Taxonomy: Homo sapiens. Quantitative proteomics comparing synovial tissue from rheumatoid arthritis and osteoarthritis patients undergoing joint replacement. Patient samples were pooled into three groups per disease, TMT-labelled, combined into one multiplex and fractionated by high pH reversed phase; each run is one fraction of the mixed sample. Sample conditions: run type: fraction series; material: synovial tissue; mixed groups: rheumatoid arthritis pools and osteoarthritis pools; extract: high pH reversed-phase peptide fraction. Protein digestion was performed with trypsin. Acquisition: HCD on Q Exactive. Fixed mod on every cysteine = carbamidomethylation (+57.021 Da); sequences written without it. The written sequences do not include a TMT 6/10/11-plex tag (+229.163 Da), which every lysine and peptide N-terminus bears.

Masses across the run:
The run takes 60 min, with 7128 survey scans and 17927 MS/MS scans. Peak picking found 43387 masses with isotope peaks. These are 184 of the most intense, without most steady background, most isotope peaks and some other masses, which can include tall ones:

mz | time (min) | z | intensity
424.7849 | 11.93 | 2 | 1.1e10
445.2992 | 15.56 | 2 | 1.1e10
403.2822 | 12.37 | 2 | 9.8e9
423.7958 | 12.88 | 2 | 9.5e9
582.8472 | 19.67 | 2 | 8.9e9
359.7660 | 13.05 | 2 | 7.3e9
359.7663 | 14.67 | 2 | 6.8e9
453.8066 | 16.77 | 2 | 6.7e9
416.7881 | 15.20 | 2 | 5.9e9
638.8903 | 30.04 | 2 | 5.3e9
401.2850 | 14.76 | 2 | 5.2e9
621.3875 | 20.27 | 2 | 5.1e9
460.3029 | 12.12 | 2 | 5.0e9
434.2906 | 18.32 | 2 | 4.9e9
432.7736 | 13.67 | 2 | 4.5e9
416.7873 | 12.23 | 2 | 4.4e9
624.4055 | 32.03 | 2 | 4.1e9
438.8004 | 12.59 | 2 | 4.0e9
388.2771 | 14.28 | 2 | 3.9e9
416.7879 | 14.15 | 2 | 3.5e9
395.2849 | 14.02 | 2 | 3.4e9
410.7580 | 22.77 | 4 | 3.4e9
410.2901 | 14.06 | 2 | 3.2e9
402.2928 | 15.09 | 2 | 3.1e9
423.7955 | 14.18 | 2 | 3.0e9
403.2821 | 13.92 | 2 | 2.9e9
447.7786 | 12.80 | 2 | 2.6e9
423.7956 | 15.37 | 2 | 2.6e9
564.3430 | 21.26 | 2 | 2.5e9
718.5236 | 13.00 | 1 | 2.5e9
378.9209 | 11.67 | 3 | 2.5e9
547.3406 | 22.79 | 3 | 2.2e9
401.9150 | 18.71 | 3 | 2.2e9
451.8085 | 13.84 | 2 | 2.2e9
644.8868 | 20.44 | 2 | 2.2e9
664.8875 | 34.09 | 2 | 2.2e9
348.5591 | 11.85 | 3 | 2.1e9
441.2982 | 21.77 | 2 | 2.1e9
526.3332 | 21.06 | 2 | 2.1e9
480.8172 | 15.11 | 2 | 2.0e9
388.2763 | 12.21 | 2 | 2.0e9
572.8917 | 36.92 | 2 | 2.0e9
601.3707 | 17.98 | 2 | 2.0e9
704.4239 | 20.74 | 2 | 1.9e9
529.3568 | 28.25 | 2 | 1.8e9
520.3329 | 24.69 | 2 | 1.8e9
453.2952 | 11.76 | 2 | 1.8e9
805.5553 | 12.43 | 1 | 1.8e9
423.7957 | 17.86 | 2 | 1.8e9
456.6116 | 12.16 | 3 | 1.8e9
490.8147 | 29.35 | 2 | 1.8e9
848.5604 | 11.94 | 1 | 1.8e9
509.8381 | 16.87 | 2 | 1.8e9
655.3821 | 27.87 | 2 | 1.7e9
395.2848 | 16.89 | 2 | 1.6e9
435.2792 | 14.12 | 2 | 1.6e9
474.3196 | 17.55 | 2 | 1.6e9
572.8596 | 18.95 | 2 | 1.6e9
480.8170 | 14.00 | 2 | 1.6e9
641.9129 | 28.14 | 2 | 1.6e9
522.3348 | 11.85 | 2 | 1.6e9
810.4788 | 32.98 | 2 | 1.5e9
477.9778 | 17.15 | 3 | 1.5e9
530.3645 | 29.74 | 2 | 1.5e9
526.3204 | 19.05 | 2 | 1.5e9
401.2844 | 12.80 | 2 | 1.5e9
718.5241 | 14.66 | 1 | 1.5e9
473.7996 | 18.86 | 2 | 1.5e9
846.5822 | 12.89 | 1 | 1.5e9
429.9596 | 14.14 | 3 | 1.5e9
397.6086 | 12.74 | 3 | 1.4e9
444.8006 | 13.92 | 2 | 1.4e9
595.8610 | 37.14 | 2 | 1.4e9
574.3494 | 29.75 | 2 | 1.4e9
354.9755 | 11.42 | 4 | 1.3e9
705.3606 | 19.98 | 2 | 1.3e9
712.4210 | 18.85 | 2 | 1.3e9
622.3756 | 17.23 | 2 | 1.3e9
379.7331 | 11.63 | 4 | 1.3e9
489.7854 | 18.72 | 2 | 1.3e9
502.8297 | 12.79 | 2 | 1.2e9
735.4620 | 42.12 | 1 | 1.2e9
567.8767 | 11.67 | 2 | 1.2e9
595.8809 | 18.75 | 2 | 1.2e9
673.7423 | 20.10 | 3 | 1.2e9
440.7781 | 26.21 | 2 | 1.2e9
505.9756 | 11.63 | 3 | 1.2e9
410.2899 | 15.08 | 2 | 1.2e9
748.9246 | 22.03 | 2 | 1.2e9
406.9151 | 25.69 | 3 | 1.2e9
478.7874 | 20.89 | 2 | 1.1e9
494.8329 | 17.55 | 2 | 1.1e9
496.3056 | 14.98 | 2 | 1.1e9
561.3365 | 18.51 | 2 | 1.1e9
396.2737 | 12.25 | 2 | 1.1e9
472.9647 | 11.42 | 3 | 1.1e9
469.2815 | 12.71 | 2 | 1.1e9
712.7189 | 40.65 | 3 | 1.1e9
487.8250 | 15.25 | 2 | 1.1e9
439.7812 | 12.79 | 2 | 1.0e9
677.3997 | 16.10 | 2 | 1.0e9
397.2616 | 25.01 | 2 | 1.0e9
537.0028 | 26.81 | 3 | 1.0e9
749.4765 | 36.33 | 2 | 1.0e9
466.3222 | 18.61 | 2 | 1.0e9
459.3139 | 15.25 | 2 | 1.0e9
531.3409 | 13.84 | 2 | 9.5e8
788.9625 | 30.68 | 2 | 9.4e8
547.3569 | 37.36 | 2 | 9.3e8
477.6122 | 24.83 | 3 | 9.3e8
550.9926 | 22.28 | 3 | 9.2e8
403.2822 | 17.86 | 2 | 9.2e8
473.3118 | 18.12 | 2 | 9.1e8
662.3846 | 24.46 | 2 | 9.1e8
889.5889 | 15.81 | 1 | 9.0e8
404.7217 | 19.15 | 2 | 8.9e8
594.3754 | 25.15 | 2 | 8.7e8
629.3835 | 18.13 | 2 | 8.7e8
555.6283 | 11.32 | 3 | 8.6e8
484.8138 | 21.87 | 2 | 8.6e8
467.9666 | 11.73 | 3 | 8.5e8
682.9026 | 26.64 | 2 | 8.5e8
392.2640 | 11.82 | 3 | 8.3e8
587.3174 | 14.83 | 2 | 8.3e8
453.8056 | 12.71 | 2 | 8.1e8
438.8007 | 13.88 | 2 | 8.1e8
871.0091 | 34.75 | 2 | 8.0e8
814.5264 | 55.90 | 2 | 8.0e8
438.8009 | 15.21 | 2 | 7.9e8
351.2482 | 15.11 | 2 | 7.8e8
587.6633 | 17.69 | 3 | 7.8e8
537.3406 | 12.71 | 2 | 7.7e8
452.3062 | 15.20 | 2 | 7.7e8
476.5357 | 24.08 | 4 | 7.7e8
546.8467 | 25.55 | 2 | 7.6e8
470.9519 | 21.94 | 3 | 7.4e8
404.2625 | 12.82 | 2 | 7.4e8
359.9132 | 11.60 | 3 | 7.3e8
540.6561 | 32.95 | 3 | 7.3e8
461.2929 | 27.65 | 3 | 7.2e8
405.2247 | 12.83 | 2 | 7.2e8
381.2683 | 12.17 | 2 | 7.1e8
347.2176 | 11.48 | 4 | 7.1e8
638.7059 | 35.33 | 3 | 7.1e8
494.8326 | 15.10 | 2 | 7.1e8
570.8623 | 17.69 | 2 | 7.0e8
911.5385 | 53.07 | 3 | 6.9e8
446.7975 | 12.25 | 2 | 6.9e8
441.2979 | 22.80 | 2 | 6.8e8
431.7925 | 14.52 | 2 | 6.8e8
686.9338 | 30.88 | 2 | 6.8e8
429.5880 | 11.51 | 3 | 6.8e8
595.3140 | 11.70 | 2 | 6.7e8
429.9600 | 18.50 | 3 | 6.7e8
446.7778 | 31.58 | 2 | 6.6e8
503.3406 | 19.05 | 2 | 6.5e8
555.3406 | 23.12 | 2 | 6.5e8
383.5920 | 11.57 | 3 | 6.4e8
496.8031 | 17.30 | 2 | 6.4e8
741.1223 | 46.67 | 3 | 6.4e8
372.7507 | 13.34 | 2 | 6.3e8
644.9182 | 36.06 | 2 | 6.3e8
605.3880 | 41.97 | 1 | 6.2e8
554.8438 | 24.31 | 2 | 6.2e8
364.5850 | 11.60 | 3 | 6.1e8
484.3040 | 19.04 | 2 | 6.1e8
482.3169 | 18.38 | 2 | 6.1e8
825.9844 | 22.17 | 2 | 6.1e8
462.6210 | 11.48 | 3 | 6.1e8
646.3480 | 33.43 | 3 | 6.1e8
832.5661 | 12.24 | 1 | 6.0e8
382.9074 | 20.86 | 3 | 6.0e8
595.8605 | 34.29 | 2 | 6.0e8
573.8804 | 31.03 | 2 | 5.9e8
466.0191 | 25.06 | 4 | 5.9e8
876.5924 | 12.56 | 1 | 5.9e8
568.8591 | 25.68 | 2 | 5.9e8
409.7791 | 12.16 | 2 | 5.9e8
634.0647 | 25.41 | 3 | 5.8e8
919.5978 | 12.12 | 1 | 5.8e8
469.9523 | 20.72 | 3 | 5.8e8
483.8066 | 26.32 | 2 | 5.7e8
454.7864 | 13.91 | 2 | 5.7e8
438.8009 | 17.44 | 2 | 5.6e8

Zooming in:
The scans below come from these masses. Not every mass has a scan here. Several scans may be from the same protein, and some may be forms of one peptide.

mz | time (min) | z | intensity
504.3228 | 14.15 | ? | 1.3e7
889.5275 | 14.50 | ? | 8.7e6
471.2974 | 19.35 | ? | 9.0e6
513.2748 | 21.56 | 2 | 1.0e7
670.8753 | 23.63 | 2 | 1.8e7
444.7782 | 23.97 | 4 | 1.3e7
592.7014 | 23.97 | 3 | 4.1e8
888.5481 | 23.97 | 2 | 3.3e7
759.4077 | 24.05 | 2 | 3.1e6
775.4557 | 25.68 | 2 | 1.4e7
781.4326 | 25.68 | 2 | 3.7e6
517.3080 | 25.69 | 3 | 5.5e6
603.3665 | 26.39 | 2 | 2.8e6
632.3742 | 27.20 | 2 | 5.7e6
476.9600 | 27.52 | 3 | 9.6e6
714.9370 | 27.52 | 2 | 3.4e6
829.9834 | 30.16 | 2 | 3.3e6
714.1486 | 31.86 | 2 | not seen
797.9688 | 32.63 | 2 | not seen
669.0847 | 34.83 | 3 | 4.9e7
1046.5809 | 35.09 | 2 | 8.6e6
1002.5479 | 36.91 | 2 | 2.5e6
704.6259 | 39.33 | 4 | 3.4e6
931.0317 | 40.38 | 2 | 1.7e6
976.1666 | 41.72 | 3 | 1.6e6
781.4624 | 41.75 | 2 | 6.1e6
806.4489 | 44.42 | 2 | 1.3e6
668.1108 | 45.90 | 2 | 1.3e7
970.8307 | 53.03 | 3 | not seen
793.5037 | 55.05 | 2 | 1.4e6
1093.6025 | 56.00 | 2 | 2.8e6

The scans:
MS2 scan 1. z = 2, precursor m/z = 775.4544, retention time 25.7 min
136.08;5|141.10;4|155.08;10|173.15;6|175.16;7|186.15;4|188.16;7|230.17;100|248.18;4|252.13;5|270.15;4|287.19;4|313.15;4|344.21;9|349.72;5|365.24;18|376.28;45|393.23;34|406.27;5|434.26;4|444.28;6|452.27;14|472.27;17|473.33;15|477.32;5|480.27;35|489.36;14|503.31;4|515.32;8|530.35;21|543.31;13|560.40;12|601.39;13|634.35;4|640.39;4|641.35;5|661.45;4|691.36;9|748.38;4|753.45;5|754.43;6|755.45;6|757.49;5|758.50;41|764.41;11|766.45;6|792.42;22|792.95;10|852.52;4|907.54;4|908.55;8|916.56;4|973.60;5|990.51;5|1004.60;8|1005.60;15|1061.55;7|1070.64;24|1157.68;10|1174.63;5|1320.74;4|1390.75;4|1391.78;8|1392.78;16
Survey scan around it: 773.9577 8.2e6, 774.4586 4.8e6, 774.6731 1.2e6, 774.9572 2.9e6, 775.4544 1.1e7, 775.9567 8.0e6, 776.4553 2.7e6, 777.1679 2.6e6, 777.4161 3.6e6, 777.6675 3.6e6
What it could be:
  YSPGGTPTAIK, firm, 99%
Assignments: intact tag (230.17), y1 (376.28), y5 (758.50), b2 (480.27), b1 (393.23), y9 (1070.64), b6 (792.42), a1 (365.24), a2 (452.27), y2 (489.36), y3 (560.40), a6 (764.41), y10 (1157.68), int PG (155.08), b5 (691.36), b9 (1061.55), parent-H2O++ (766.45), y8 (973.60), b10 (1174.63), int PTA-H2O (252.13), b8 (990.51), immonium Y (136.08), y7 (916.56), y4 (661.45), int PTA (270.15), int PGGT (313.15), b4 (634.35)
Apparently also in the isolation window: NQAPPGLYTK, 2+, precursor 773.96. Ions: b2 (472.27), y2 (477.32), b3 (543.31), y3 (640.39), y6 (907.54), y7 (1004.60)

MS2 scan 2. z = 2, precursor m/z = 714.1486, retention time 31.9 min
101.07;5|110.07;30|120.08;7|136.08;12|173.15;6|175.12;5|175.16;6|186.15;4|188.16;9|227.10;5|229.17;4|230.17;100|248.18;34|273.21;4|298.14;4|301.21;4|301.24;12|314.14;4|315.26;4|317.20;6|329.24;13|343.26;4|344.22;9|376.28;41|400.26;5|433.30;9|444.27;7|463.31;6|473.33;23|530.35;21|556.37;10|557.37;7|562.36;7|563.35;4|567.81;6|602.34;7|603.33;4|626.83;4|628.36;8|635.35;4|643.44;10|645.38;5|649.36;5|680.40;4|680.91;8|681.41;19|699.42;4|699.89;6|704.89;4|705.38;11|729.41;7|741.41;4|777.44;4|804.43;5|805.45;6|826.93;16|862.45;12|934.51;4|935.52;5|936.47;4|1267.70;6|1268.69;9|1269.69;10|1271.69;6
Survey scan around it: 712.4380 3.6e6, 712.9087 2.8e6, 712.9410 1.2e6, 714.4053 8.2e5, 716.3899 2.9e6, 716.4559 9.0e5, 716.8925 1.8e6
What it could be: unassigned

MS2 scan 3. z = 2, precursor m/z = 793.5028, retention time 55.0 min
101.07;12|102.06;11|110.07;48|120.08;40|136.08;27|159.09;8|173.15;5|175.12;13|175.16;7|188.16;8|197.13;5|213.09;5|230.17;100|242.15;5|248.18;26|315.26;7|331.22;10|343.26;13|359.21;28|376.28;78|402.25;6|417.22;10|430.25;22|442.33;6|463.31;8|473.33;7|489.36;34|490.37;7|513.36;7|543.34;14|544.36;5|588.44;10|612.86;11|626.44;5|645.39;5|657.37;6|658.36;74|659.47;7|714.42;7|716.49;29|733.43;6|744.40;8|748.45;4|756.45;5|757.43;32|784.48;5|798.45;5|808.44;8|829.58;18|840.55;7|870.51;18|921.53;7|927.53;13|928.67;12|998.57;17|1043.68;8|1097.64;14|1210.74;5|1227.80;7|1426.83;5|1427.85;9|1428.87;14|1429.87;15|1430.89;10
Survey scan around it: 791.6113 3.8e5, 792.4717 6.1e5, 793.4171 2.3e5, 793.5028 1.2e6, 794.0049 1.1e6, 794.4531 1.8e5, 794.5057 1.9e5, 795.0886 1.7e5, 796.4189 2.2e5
What it could be:
  EALDVLGAVLK, firm, 99%
Assignments: intact tag (230.17), y1 (376.28), b4 (658.36), y2 (489.36), b5 (757.43), y5 (716.49), b1 (359.21), b2 (430.25), b6 (870.51), y6 (829.58), b8 (998.57), b3 (543.34), b9 (1097.64), b7 (927.53), immonium E (102.06), a1 (331.22), y3 (588.44), y8 (1043.68), y4 (659.47), y10 (1227.80), a2 (402.25), int LGA (242.15), b10 (1210.74)

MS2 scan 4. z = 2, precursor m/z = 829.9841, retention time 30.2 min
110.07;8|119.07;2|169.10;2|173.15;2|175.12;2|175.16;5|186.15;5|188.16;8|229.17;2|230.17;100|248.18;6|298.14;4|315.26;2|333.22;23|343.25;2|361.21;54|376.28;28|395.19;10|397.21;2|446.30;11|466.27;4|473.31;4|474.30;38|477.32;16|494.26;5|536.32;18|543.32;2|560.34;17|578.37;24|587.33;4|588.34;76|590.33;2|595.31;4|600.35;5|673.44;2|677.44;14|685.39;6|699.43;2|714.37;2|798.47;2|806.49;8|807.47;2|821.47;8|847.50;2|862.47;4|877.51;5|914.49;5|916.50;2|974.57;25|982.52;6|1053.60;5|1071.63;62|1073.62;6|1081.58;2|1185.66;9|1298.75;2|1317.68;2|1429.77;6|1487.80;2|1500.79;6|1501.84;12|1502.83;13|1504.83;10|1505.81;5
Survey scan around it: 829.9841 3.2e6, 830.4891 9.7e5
What it could be:
  MLNPPAEVTTK, firm, 99%
Assignments: intact tag (230.17), b3 (588.34), y8 (1071.63), b1 (361.21), b2 (474.30), y1 (376.28), y7 (974.57), y3 (578.37), a1 (333.22), y8++ (536.32), a3 (560.34), y2 (477.32), y4 (677.44), a2 (446.30), int PPAE (395.19), y9 (1185.66), y5 (806.49), parent-NH3++ (821.47), b7 (982.52), b4 (685.39), int PPAEV (494.26), a8 (1053.60), int PPAEVT (595.31), int PAE (298.14), int PAEV (397.21), int PA (169.10), y10 (1298.75), b8 (1081.58)

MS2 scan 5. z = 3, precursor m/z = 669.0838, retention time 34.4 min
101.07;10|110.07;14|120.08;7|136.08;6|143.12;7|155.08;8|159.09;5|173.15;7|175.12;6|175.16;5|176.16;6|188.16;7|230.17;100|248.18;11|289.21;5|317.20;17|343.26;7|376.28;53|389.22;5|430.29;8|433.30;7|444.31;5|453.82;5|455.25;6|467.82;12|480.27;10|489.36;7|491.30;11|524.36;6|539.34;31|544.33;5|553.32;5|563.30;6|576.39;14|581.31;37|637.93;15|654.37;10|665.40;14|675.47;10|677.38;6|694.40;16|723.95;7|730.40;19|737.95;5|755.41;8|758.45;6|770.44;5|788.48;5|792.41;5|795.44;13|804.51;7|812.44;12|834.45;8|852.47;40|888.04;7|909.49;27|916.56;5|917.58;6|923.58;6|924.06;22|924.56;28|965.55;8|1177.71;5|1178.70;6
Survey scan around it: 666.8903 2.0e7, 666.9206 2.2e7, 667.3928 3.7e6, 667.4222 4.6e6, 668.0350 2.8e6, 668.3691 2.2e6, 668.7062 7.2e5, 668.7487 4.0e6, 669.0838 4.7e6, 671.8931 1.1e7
What it could be: no peptide assigned
A peptide near this m/z would explain some peaks: SYTITGLQPGTDYK, 3+, precursor 668.04. Ions: y1 (376.28), b2 (480.27), y2 (539.34), b3 (581.31), y3 (654.37), b4 (694.40), y4 (755.41), b5 (795.44), y5 (812.44), b6 (852.47), y6 (909.49), b7 (965.55)

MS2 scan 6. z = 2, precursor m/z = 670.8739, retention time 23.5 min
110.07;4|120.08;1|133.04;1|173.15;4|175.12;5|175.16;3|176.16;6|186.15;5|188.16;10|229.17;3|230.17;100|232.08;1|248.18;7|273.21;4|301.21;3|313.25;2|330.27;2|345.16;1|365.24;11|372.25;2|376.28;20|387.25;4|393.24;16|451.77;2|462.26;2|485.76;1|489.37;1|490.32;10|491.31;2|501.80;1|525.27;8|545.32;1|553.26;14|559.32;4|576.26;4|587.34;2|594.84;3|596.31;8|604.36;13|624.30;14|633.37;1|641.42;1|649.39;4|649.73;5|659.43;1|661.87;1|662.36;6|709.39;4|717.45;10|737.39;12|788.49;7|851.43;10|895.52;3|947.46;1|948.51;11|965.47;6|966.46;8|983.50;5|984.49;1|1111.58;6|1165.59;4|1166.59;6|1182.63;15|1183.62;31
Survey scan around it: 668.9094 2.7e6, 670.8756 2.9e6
What it could be:
  YCALNNK, firm, 99%
Assignments: intact tag (230.17), y1 (376.28), b1 (393.24), b2 (553.26), b3 (624.30), y3 (604.36), b4 (737.39), y6 (948.51), a1 (365.24), b5 (851.43), y4 (717.45), y2 (490.32), a3 (596.31), a2 (525.27), y5 (788.49), parent-NH3++ (662.36), b6 (965.47), a4 (709.39), y3-NH3 (587.34), immonium C(cam) (133.04), int CAL (345.16), parent-H2O++ (661.87), b6-H2O (947.46)

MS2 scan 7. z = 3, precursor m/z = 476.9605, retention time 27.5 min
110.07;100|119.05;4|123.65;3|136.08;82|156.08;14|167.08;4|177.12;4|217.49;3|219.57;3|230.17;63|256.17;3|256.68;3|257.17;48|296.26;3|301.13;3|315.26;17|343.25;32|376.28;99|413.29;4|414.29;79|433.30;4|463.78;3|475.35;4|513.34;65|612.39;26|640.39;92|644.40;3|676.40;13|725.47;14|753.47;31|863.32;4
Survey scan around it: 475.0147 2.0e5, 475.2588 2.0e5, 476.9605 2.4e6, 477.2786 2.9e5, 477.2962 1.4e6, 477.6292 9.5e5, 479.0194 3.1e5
What it could be:
  IAPELYHK, firm, 99%
Assignments: immonium H (110.07), y1 (376.28), b4 (640.39), immonium Y (136.08), b2 (414.29), y2 (513.34), intact tag (230.17), y2++ (257.17), b1 (343.25), b5 (753.47), a4 (612.39), a1 (315.26), y3 (676.40)

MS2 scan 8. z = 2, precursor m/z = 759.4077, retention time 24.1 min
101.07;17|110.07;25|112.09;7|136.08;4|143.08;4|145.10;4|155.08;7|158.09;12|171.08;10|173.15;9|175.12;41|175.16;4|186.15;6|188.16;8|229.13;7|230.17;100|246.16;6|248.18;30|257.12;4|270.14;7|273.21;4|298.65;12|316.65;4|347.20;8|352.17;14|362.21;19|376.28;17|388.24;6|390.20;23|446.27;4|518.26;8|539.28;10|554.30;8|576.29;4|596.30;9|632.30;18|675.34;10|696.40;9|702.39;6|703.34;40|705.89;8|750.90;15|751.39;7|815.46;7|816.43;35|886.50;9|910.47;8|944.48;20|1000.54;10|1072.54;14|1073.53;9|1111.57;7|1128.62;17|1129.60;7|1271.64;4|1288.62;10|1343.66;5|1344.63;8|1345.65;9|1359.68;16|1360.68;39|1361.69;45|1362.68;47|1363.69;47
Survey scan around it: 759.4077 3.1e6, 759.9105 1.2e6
What it could be:
  CQNALQQVTAR, firm, 99%
Assignments: intact tag (230.17), y1 (175.12), b4 (703.34), b5 (816.43), b1 (390.20), b6 (944.48), a1 (362.21), b3 (632.30), y10 (1128.62), immonium Q (101.07), parent-NH3++ (750.90), b7 (1072.54), y1-NH3 (158.09), a4 (675.34), y9 (1000.54), b2 (518.26), y3 (347.20), y2-NH3 (229.13), immonium R-NH3 (112.09), y2 (246.16), y6 (702.39), y4 (446.27)

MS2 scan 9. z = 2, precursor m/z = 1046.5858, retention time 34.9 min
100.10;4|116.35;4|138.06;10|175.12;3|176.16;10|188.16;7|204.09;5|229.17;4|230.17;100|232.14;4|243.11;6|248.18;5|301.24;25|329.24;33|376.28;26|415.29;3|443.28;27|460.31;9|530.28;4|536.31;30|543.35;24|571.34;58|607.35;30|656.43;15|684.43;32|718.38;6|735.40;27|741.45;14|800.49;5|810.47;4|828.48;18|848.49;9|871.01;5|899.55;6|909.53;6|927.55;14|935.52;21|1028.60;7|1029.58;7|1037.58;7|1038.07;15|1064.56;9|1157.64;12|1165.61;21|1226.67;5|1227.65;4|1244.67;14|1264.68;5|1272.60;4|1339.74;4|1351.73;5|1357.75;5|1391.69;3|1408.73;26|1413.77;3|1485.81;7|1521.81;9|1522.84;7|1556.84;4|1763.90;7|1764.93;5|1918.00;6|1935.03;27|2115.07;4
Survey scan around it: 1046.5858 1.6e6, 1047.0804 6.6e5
What it could be:
  VNQIGSVTESIQACK, tentative, 45%
  VNQIGSVTESLQACK, tentative, 45%
Assignments (best match): intact tag (230.17), b3 (571.34), b1 (329.24), b4 (684.43), y3 (607.35), y2 (536.31), b2 (443.28), y4 (735.40), y11 (1408.73), y1 (376.28), a1 (301.24), a3 (543.35), y6 (935.52), y8 (1165.61), b6 (828.48), parent-NH3++ (1038.07), a4 (656.43), b7 (927.55), b10 (1244.67), b5 (741.45), b9 (1157.64), y7 (1064.56), y12 (1521.81), y5 (848.49), parent-H2O++ (1037.58), b12 (1485.81), b8 (1028.60), y4-NH3 (718.38), b7-H2O (909.53), a7 (899.55), int NQ (243.11), y9 (1264.68), b10-H2O (1226.67), a6 (800.49), b11 (1357.75), b6-H2O (810.47), b13 (1556.84), b11-H2O (1339.74), b10-NH3 (1227.65), a2 (415.29)

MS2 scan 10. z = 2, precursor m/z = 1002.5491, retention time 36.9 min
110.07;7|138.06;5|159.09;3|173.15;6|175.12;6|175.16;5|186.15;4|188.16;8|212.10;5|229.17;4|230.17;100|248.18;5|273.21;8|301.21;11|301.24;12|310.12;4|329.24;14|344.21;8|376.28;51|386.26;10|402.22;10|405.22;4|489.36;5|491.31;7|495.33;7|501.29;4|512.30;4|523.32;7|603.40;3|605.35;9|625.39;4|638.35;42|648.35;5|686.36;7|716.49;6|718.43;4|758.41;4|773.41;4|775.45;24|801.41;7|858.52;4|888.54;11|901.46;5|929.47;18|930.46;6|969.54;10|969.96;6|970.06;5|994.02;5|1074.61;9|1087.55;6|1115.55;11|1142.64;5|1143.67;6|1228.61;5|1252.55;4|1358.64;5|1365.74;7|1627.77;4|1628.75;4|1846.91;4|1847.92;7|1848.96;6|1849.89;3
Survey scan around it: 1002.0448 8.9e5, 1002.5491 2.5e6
What it could be:
  VGHDYQWIGLNDK as its M+1 isotope, firm, 99%
Assignments: intact tag (230.17), y1 (376.28), b4 (638.35), y5 (775.45), b6 (929.47), b1 (329.24), a1 (301.24), y6 (888.54), b7 (1115.55), b2 (386.26), y3 (605.35), y7 (1074.61), a3 (495.33), b3 (523.32), immonium H (110.07), y9 (1365.74), b5 (801.41), y2 (491.31), a7 (1087.55), y4 (718.43), int GHD (310.12), immonium W (159.09)

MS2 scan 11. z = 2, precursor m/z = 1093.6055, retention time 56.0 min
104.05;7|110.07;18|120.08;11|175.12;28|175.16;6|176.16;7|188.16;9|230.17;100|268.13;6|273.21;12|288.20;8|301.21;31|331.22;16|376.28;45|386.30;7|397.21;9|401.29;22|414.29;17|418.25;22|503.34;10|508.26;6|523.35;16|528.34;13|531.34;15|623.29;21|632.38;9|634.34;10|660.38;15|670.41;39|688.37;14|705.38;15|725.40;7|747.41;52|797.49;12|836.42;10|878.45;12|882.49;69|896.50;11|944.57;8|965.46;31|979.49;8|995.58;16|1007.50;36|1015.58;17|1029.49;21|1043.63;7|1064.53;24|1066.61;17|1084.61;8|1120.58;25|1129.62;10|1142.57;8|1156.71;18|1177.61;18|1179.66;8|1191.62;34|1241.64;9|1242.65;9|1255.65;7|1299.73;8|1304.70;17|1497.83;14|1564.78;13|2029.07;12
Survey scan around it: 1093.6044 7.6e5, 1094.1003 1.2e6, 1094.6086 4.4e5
What it could be:
  TSITDMELALPDFFK, good, 90%
Assignments: intact tag (230.17), y5 (882.49), b5 (747.41), y1 (376.28), y3 (670.41), b7 (1007.50), b9 (1191.62), b8 (1120.58), b2 (418.25), b10 (1304.70), y7 (1066.61), b1 (331.22), y6 (995.58), y2 (523.35), b3 (531.34), b6 (878.45), immonium F (120.08), a3 (503.34), int ALPD (397.21), b4 (632.38), immonium M (104.05)

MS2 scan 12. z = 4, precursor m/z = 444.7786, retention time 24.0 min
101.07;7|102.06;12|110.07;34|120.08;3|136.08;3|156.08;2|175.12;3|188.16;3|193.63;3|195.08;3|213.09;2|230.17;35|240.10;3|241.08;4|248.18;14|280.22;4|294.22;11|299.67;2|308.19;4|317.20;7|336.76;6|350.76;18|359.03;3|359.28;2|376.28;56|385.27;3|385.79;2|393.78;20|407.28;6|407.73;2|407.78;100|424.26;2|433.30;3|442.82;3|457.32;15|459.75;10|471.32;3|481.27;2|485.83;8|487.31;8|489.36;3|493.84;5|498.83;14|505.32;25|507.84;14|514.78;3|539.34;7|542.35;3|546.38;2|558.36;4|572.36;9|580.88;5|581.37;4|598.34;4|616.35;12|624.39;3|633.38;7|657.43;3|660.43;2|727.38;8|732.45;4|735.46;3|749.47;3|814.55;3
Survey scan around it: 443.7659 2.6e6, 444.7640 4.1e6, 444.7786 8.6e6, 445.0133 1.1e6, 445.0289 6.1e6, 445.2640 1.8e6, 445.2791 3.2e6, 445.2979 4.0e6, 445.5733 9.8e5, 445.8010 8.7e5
What it could be:
  KLNVTEQEK, firm, 99%
Assignments: b3++ (407.78), y1 (376.28), intact tag (230.17), y2 (505.32), b2++ (350.76), b4++ (457.32), b5-H2O++ (498.83), b5++ (507.84), immonium E (102.06), y3-NH3 (616.35), b1++ (294.22), b6++ (572.36), y2-H2O (487.31), y3 (633.38), immonium Q (101.07), y3-H2O++ (308.19)

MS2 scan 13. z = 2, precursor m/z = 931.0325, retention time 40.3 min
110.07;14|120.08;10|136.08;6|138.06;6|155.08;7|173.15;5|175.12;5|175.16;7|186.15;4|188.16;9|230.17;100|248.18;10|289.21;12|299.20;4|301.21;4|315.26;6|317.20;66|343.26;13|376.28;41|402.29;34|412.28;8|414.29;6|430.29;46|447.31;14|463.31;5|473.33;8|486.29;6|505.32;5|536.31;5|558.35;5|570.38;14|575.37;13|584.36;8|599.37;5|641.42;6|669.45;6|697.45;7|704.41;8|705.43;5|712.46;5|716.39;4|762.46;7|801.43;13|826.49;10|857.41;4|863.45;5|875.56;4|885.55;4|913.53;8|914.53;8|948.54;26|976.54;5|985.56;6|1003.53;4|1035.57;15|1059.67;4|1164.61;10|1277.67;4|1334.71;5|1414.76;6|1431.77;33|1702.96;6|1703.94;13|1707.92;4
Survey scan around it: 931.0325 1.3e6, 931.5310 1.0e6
What it could be:
  SIPGIESPFEQAK, firm, 99%
Assignments: intact tag (230.17), b1 (317.20), b2 (430.29), y1 (376.28), a2 (402.29), y11 (1431.77), y6 (948.54), y7 (1035.57), y2 (447.31), y3 (575.37), a1 (289.21), immonium F (120.08), b6 (826.49), y8 (1164.61), b7 iso1 (914.53), b4 (584.36), b7 (913.53), y4 (704.41), b2-H2O (412.28), b5 (697.45), int PG (155.08), y3-NH3 (558.35), y10 (1334.71), y11++ (716.39)

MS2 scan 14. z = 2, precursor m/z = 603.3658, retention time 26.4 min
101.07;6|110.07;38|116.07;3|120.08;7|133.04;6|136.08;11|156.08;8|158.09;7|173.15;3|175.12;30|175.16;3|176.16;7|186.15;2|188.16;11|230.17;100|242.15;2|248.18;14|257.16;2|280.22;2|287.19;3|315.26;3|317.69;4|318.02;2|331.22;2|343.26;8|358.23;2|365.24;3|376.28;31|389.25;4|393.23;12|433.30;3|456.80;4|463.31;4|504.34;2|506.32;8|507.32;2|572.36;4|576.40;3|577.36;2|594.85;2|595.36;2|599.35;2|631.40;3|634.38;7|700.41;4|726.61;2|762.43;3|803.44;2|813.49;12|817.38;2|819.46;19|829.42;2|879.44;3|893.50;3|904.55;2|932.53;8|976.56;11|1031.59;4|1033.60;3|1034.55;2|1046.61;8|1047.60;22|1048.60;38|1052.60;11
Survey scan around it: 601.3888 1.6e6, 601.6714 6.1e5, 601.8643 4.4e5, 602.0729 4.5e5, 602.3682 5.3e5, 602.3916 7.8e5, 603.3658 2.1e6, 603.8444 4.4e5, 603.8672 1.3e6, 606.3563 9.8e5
What it could be:
  YIQQGLVR, firm, 99%
Assignments: intact tag (230.17), y1 (175.12), b5 (819.46), y7 (813.49), b1 (393.23), immonium Y (136.08), b6 (932.53), b2 (506.32), b3 (634.38), y1-NH3 (158.09), immonium Q (101.07), b7 (1031.59), y6 (700.41), y5 (572.36), b4 (762.43), a1 (365.24), y2-NH3 (257.16), a6 (904.55), parent-NH3++ (594.85)

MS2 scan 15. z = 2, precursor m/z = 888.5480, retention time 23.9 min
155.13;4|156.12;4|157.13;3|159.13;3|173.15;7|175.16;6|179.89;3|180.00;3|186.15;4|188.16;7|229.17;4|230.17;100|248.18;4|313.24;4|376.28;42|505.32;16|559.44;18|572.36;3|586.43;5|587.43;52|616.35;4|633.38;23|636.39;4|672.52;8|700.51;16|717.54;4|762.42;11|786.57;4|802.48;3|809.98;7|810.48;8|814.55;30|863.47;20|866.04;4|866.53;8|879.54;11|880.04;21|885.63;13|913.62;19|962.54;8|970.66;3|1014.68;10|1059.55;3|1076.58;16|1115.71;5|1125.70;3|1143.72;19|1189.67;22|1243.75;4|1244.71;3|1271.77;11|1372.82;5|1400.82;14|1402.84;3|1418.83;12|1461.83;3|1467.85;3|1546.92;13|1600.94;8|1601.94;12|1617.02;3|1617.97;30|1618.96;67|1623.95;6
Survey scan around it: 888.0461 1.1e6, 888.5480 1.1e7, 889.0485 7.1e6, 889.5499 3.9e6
The same neutral mass as scan 12, at another charge and at about the same time. Recurring here: that scan's b6++, y1, y2 and y3.
What it could be:
  KLNVTEQEK, firm, 99%
Assignments: intact tag (230.17), b1 (587.43), y1 (376.28), b3 (814.55), y3 (633.38), y8 (1189.67), parent-NH3++ (880.04), y5 (863.47), b6 (1143.72), b4 (913.62), a1 (559.44), y2 (505.32), y7 (1076.58), b2 (700.51), b8 (1400.82), a4 (885.63), y4 (762.42), b7 (1271.77), parent-H2O++ (879.54), b5 (1014.68), y6 (962.54), a2 (672.52), a6 (1115.71), a8 (1372.82), y3-NH3 (616.35), a3 (786.57), b7++ (636.39), y7-NH3 (1059.55), b6++ (572.36), b6-H2O (1125.70)

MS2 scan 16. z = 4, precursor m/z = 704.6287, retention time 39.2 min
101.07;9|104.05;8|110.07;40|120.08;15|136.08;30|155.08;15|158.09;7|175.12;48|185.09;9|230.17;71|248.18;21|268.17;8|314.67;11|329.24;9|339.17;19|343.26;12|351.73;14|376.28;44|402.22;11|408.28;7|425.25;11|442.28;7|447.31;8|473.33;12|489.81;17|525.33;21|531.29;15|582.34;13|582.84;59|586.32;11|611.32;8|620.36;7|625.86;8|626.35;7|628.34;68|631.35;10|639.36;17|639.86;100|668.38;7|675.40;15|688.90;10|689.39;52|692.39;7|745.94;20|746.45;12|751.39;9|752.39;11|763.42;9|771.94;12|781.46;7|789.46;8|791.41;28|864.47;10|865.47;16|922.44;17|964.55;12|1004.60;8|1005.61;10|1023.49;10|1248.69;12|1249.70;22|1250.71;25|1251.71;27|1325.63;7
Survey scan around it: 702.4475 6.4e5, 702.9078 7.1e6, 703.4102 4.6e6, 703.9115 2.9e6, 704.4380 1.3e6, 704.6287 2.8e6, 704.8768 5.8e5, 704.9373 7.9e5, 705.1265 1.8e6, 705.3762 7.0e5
What it could be:
  KDLYAN(deam)NVLSGGTTMYPGIADR, fair, 70%
  KDLYANN(deam)VLSGGTTMYPGIADR, speculative, 25%
Assignments (best match): b7++ (639.86), intact tag (230.17), y6 (628.34), b6++ (582.84), b8++ (689.39), y1 (175.12), immonium Y (136.08), y7 (791.41), b5++ (525.33), b9++ (745.94), b4++ (489.81), y8 (922.44), y5 (531.29), int PG (155.08), b2++ (351.73), y6++ (314.67), y9 (1023.49), b7-NH3++ (631.35), b10++ (789.46), int PGI (268.17), y6-NH3 (611.32), immonium M (104.05), y13 (1325.63), y1-NH3 (158.09), b3++ (408.28)

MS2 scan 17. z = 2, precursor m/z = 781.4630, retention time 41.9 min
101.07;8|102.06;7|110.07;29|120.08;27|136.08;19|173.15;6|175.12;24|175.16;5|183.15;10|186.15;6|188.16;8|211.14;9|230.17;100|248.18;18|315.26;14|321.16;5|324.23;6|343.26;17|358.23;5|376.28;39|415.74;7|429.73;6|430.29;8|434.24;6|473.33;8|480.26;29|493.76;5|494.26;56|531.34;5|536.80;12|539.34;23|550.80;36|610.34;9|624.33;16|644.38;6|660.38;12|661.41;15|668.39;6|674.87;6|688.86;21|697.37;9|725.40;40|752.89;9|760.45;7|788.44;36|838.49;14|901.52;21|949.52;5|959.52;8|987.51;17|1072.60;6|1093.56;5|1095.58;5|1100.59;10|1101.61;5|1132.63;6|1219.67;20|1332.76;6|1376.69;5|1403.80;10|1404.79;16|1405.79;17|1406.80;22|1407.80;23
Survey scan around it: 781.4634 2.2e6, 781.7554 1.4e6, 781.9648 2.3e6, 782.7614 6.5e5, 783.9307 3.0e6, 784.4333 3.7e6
What it could be:
  LSTEQIPILYR, firm, 99%
Assignments: intact tag (230.17), b5 (788.44), y1 (175.12), b6 (901.52), y10 (1219.67), immonium Y (136.08), b1 (343.26), y5 (661.41), a1 (315.26), b4 (660.38), y10++ (610.34), immonium Q (101.07), b2 (430.29), immonium E (102.06), y5-NH3 (644.38), y3-NH3 (434.24), int IPI (324.23), y9 (1132.63), y2-NH3 (321.16), b3 (531.34)

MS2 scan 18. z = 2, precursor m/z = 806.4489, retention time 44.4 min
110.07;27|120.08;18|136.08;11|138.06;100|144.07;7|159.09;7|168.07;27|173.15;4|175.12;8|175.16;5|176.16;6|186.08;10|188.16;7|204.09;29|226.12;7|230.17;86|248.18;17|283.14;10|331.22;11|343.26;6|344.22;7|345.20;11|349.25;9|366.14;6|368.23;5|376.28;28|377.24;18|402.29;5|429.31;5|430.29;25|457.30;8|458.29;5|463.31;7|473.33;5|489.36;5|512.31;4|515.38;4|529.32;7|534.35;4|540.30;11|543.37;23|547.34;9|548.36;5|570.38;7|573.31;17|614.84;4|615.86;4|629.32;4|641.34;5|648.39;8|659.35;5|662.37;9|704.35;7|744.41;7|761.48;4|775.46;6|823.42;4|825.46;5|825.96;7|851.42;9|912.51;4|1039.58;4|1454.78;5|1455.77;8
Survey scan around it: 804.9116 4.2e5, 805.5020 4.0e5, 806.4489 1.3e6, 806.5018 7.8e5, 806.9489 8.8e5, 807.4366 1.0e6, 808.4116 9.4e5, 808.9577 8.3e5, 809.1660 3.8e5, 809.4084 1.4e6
What it could be:
  DLDMFINASK, firm, 99%
Assignments: intact tag (230.17), y1 (376.28), a2 (430.29), immonium F (120.08), b3 (573.31), b1 (345.20), b5 (851.42), y4 (648.39), y2 (463.31), b4 (704.35), b2 (458.29), a5 (823.42), y7 (1039.58), y5 (761.48), y3 (534.35)

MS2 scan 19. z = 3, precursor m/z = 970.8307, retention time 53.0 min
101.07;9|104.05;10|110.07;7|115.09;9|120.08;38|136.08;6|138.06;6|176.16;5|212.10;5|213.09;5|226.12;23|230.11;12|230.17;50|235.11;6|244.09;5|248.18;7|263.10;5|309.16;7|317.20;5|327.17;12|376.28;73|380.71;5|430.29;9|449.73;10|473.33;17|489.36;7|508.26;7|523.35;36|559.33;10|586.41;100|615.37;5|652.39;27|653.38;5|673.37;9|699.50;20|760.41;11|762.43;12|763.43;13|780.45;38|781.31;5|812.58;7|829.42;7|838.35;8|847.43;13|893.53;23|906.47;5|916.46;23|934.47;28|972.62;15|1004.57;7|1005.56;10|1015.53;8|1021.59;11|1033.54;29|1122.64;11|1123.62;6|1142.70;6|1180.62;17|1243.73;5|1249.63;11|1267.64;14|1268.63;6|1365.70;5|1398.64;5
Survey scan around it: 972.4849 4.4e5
What it could be:
  TVEGGSSSVFSMFDQTQIQEFK, firm, 99%
Assignments: y1 (376.28), intact tag (230.17), immonium F (120.08), y4 (780.45), y2 (523.35), b9 (1033.54), b8 (934.47), y3 (652.39), b8-H2O (916.46), y5 (893.53), b10 (1180.62), b11 (1267.64), y4-NH3 (763.43), b7 (847.43), y4-H2O (762.43), int QT (230.11), b11-H2O (1249.63), b6 (760.41), y6 (1021.59), y7 (1122.64), immonium M (104.05), b3 (559.33), b5 (673.37), b2 (430.29), immonium Q (101.07), b9-H2O (1015.53), b7-H2O (829.42), y6-NH3 (1004.57), int FS (235.11), int DQ (244.09), int FD (263.10), int QT-H2O (212.10)

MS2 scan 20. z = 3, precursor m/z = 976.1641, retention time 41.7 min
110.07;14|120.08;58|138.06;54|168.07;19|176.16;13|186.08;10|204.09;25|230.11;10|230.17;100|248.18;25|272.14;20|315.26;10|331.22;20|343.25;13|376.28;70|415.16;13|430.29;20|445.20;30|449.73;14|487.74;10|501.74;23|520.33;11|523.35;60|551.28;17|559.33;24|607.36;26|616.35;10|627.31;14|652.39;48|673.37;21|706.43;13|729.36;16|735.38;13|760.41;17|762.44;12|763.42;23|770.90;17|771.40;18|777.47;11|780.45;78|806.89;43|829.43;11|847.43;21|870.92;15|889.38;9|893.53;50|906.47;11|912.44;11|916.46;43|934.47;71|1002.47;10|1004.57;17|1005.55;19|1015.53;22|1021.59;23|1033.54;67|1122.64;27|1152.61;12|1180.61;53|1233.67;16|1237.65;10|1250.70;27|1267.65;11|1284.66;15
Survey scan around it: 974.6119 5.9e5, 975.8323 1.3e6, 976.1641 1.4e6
Relative to scan 19, the neutral mass is about 16.00 Da heavier. The peaks in common include that scan's b11, y1, y2, y3, y4, y5, y6 and y7.
What it could be:
  TVEGGSSSVFSM(ox)FDQTQIQEFK, firm, 99%
Assignments: intact tag (230.17), y4 (780.45), b8 (934.47), y1 (376.28), b9 (1033.54), y2 (523.35), immonium F (120.08), b10 (1180.61), y5 (893.53), y3 (652.39), b8-H2O (916.46), y8 (1250.70), y7 (1122.64), b3 (559.33), y4-NH3 (763.42), y6 (1021.59), b9-H2O (1015.53), b7 (847.43), b5 (673.37), b1 (331.22), b2 (430.29), a9 (1005.55), y6-NH3 (1004.57), b6 (760.41), y8-NH3 (1233.67), y4-H2O (762.44), a10 (1152.61), b7-H2O (829.43), b11 (1267.65), a8 (906.47), b4 (616.35), int QT (230.11)

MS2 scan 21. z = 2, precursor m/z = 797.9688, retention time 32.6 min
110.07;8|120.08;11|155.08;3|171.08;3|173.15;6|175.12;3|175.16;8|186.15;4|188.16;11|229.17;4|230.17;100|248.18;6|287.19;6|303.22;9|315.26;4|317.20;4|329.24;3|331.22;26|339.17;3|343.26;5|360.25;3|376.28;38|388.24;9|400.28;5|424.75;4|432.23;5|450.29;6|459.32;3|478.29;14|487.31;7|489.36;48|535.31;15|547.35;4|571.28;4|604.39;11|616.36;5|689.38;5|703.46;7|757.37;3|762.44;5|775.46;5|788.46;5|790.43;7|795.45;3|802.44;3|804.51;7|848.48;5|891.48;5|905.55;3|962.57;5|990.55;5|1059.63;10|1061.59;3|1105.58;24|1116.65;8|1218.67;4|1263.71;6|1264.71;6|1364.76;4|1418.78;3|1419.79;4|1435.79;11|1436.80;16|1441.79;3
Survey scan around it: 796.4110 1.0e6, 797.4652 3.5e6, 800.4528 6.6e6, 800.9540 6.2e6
What it could be:
  TFRLNEDIK as its M+1 isotope, tentative, 50%
  TFRLNEIDK as its M+1 isotope, speculative, 25%
Assignments (best match): intact tag (230.17), y2 (489.36), y1 (376.28), b1 (331.22), b7 (1105.58), b2 (478.29), y3 (604.39), immonium F (120.08), a1 (303.22), y7 (1116.65), y8 iso1 (1264.71), a2 (450.29), y8 (1263.71), parent-H2O++ (788.46), b6 (990.55), b8 (1218.67)

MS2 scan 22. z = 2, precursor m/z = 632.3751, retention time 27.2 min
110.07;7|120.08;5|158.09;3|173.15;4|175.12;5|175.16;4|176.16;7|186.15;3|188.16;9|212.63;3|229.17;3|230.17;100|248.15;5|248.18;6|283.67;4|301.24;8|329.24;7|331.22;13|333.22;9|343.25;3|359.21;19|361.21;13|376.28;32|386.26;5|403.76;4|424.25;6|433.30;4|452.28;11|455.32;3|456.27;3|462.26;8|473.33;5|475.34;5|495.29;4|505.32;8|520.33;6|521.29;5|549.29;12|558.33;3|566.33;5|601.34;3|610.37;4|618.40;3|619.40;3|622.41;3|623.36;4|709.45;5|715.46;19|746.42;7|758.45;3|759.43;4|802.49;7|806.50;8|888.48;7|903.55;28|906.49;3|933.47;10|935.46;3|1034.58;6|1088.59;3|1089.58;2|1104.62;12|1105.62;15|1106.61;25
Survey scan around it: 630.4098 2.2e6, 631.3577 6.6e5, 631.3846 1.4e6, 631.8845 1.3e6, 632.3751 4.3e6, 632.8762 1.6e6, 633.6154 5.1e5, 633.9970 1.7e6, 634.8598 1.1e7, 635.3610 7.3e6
What it could be:
  MTSPLEK, firm, 99%
Assignments: intact tag (230.17), y1 (376.28), y4 (715.46), b1 (361.21), b3 (549.29), a1 (333.22), b2 (462.26), y2 (505.32), y5 (802.49), b6 (888.48), a3 (521.29), b5 (759.43), y3 (618.40)
Apparently also in the isolation window: GHAAFTSDPKPTIEVSGK, 4+, precursor 633.12. Ions: b2 (424.25), y2 (433.30), b3 (495.29), y3 (520.33), b4 (566.33), y4 (619.40)

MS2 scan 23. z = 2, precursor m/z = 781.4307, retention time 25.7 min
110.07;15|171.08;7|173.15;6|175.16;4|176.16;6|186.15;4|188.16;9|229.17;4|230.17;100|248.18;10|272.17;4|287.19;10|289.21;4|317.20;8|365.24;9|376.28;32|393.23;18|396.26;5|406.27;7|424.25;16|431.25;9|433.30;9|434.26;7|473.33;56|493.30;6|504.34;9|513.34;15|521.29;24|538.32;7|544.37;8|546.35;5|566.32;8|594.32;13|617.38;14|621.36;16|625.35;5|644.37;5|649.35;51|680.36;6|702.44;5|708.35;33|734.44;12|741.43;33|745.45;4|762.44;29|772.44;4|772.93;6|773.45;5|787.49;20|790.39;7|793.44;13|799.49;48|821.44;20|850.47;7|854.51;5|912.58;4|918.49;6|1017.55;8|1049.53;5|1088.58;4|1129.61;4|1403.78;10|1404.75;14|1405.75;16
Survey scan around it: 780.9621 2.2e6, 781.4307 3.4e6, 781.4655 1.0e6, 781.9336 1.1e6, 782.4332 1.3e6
What it could be:
  SNYNLPMHK, firm, 99%
Assignments: intact tag (230.17), b4 (708.35), y4 (741.43), y1 (376.28), b5 (821.44), immonium H (110.07), y2 (513.34), a5 (793.44), b3 (594.32), b2 (431.25), b1 (317.20), y7++ (566.32), b6 (918.49), a4 (680.36), parent-NH3++ (772.93), y5 (854.51), b7 (1049.53), y3 (644.37), a1 (289.21)

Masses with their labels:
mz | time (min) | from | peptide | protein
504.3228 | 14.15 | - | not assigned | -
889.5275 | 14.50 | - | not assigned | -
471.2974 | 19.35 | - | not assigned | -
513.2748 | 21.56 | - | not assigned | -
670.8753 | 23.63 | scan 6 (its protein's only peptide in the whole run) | YCALNNK | GIMAP4 (rests on one peptide)
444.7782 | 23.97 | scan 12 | KLNVTEQEK | ENO1
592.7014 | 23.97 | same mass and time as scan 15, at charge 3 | KLNVTEQEK | ENO1
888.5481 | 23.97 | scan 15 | KLNVTEQEK | ENO1
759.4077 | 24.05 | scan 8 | CQNALQQVTAR | GFPT2
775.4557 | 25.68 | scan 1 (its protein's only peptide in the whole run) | YSPGGTPTAIK | KLKB1 (rests on one peptide)
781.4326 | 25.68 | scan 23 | SNYNLPMHK | RPL4
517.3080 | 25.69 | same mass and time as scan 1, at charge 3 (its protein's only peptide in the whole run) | YSPGGTPTAIK | KLKB1 (rests on one peptide)
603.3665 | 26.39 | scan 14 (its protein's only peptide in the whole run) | YIQQGLVR | RAB3IL1 (rests on one peptide)
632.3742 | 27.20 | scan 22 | MTSPLEK | ME2
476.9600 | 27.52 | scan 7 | IAPELYHK | KARS1
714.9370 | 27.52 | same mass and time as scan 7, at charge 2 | IAPELYHK | KARS1
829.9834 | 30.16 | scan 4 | MLNPPAEVTTK | XRCC5
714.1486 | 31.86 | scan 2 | not assigned | -
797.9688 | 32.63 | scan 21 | TFRLNEDIK as its M+1 isotope (uncertain) | -
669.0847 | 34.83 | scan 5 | not assigned | -
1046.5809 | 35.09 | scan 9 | VNQIGSVTESIQACK (I or L uncertain) | ENO1 (or a close relative)
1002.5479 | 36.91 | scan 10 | VGHDYQWIGLNDK as its M+1 isotope | VCAN
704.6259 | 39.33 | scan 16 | KDLYAN(deam)NVLSGGTTMYPGIADR (site uncertain) | ACTA2 (or a close relative)
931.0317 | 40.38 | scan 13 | SIPGIESPFEQAK | XRCC5
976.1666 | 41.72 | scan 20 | TVEGGSSSVFSM(ox)FDQTQIQEFK | MYL11
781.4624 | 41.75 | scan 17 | LSTEQIPILYR | GFPT2
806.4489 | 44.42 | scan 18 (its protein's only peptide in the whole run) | DLDMFINASK | ATRN (rests on one peptide)
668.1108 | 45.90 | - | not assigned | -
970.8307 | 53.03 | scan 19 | TVEGGSSSVFSMFDQTQIQEFK | MYL11
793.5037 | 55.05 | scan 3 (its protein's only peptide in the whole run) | EALDVLGAVLK | MRPS27 (rests on one peptide)
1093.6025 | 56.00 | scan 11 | TSITDMELALPDFFK | CRTAP

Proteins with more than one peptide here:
- Scans 4 and 13: 2 peptides of X-ray repair cross-complementing protein 5 (XRCC5, P13010). These scans cover residues 23-35 and 515-525 of its 732 residues.
- Scans 8 and 17: 2 peptides of Glutamine--fructose-6-phosphate aminotransferase [isomerizing] 2 (GFPT2, O94808). These scans cover residues 214-224 and 603-613 of its 682 residues.
- Scans 9, 12 and 15: 2 peptides of Alpha-enolase (ENO1, P06733). These scans cover residues 81-89 and 344-358 of its 434 residues. 1 of the peptides could also come from a close relative.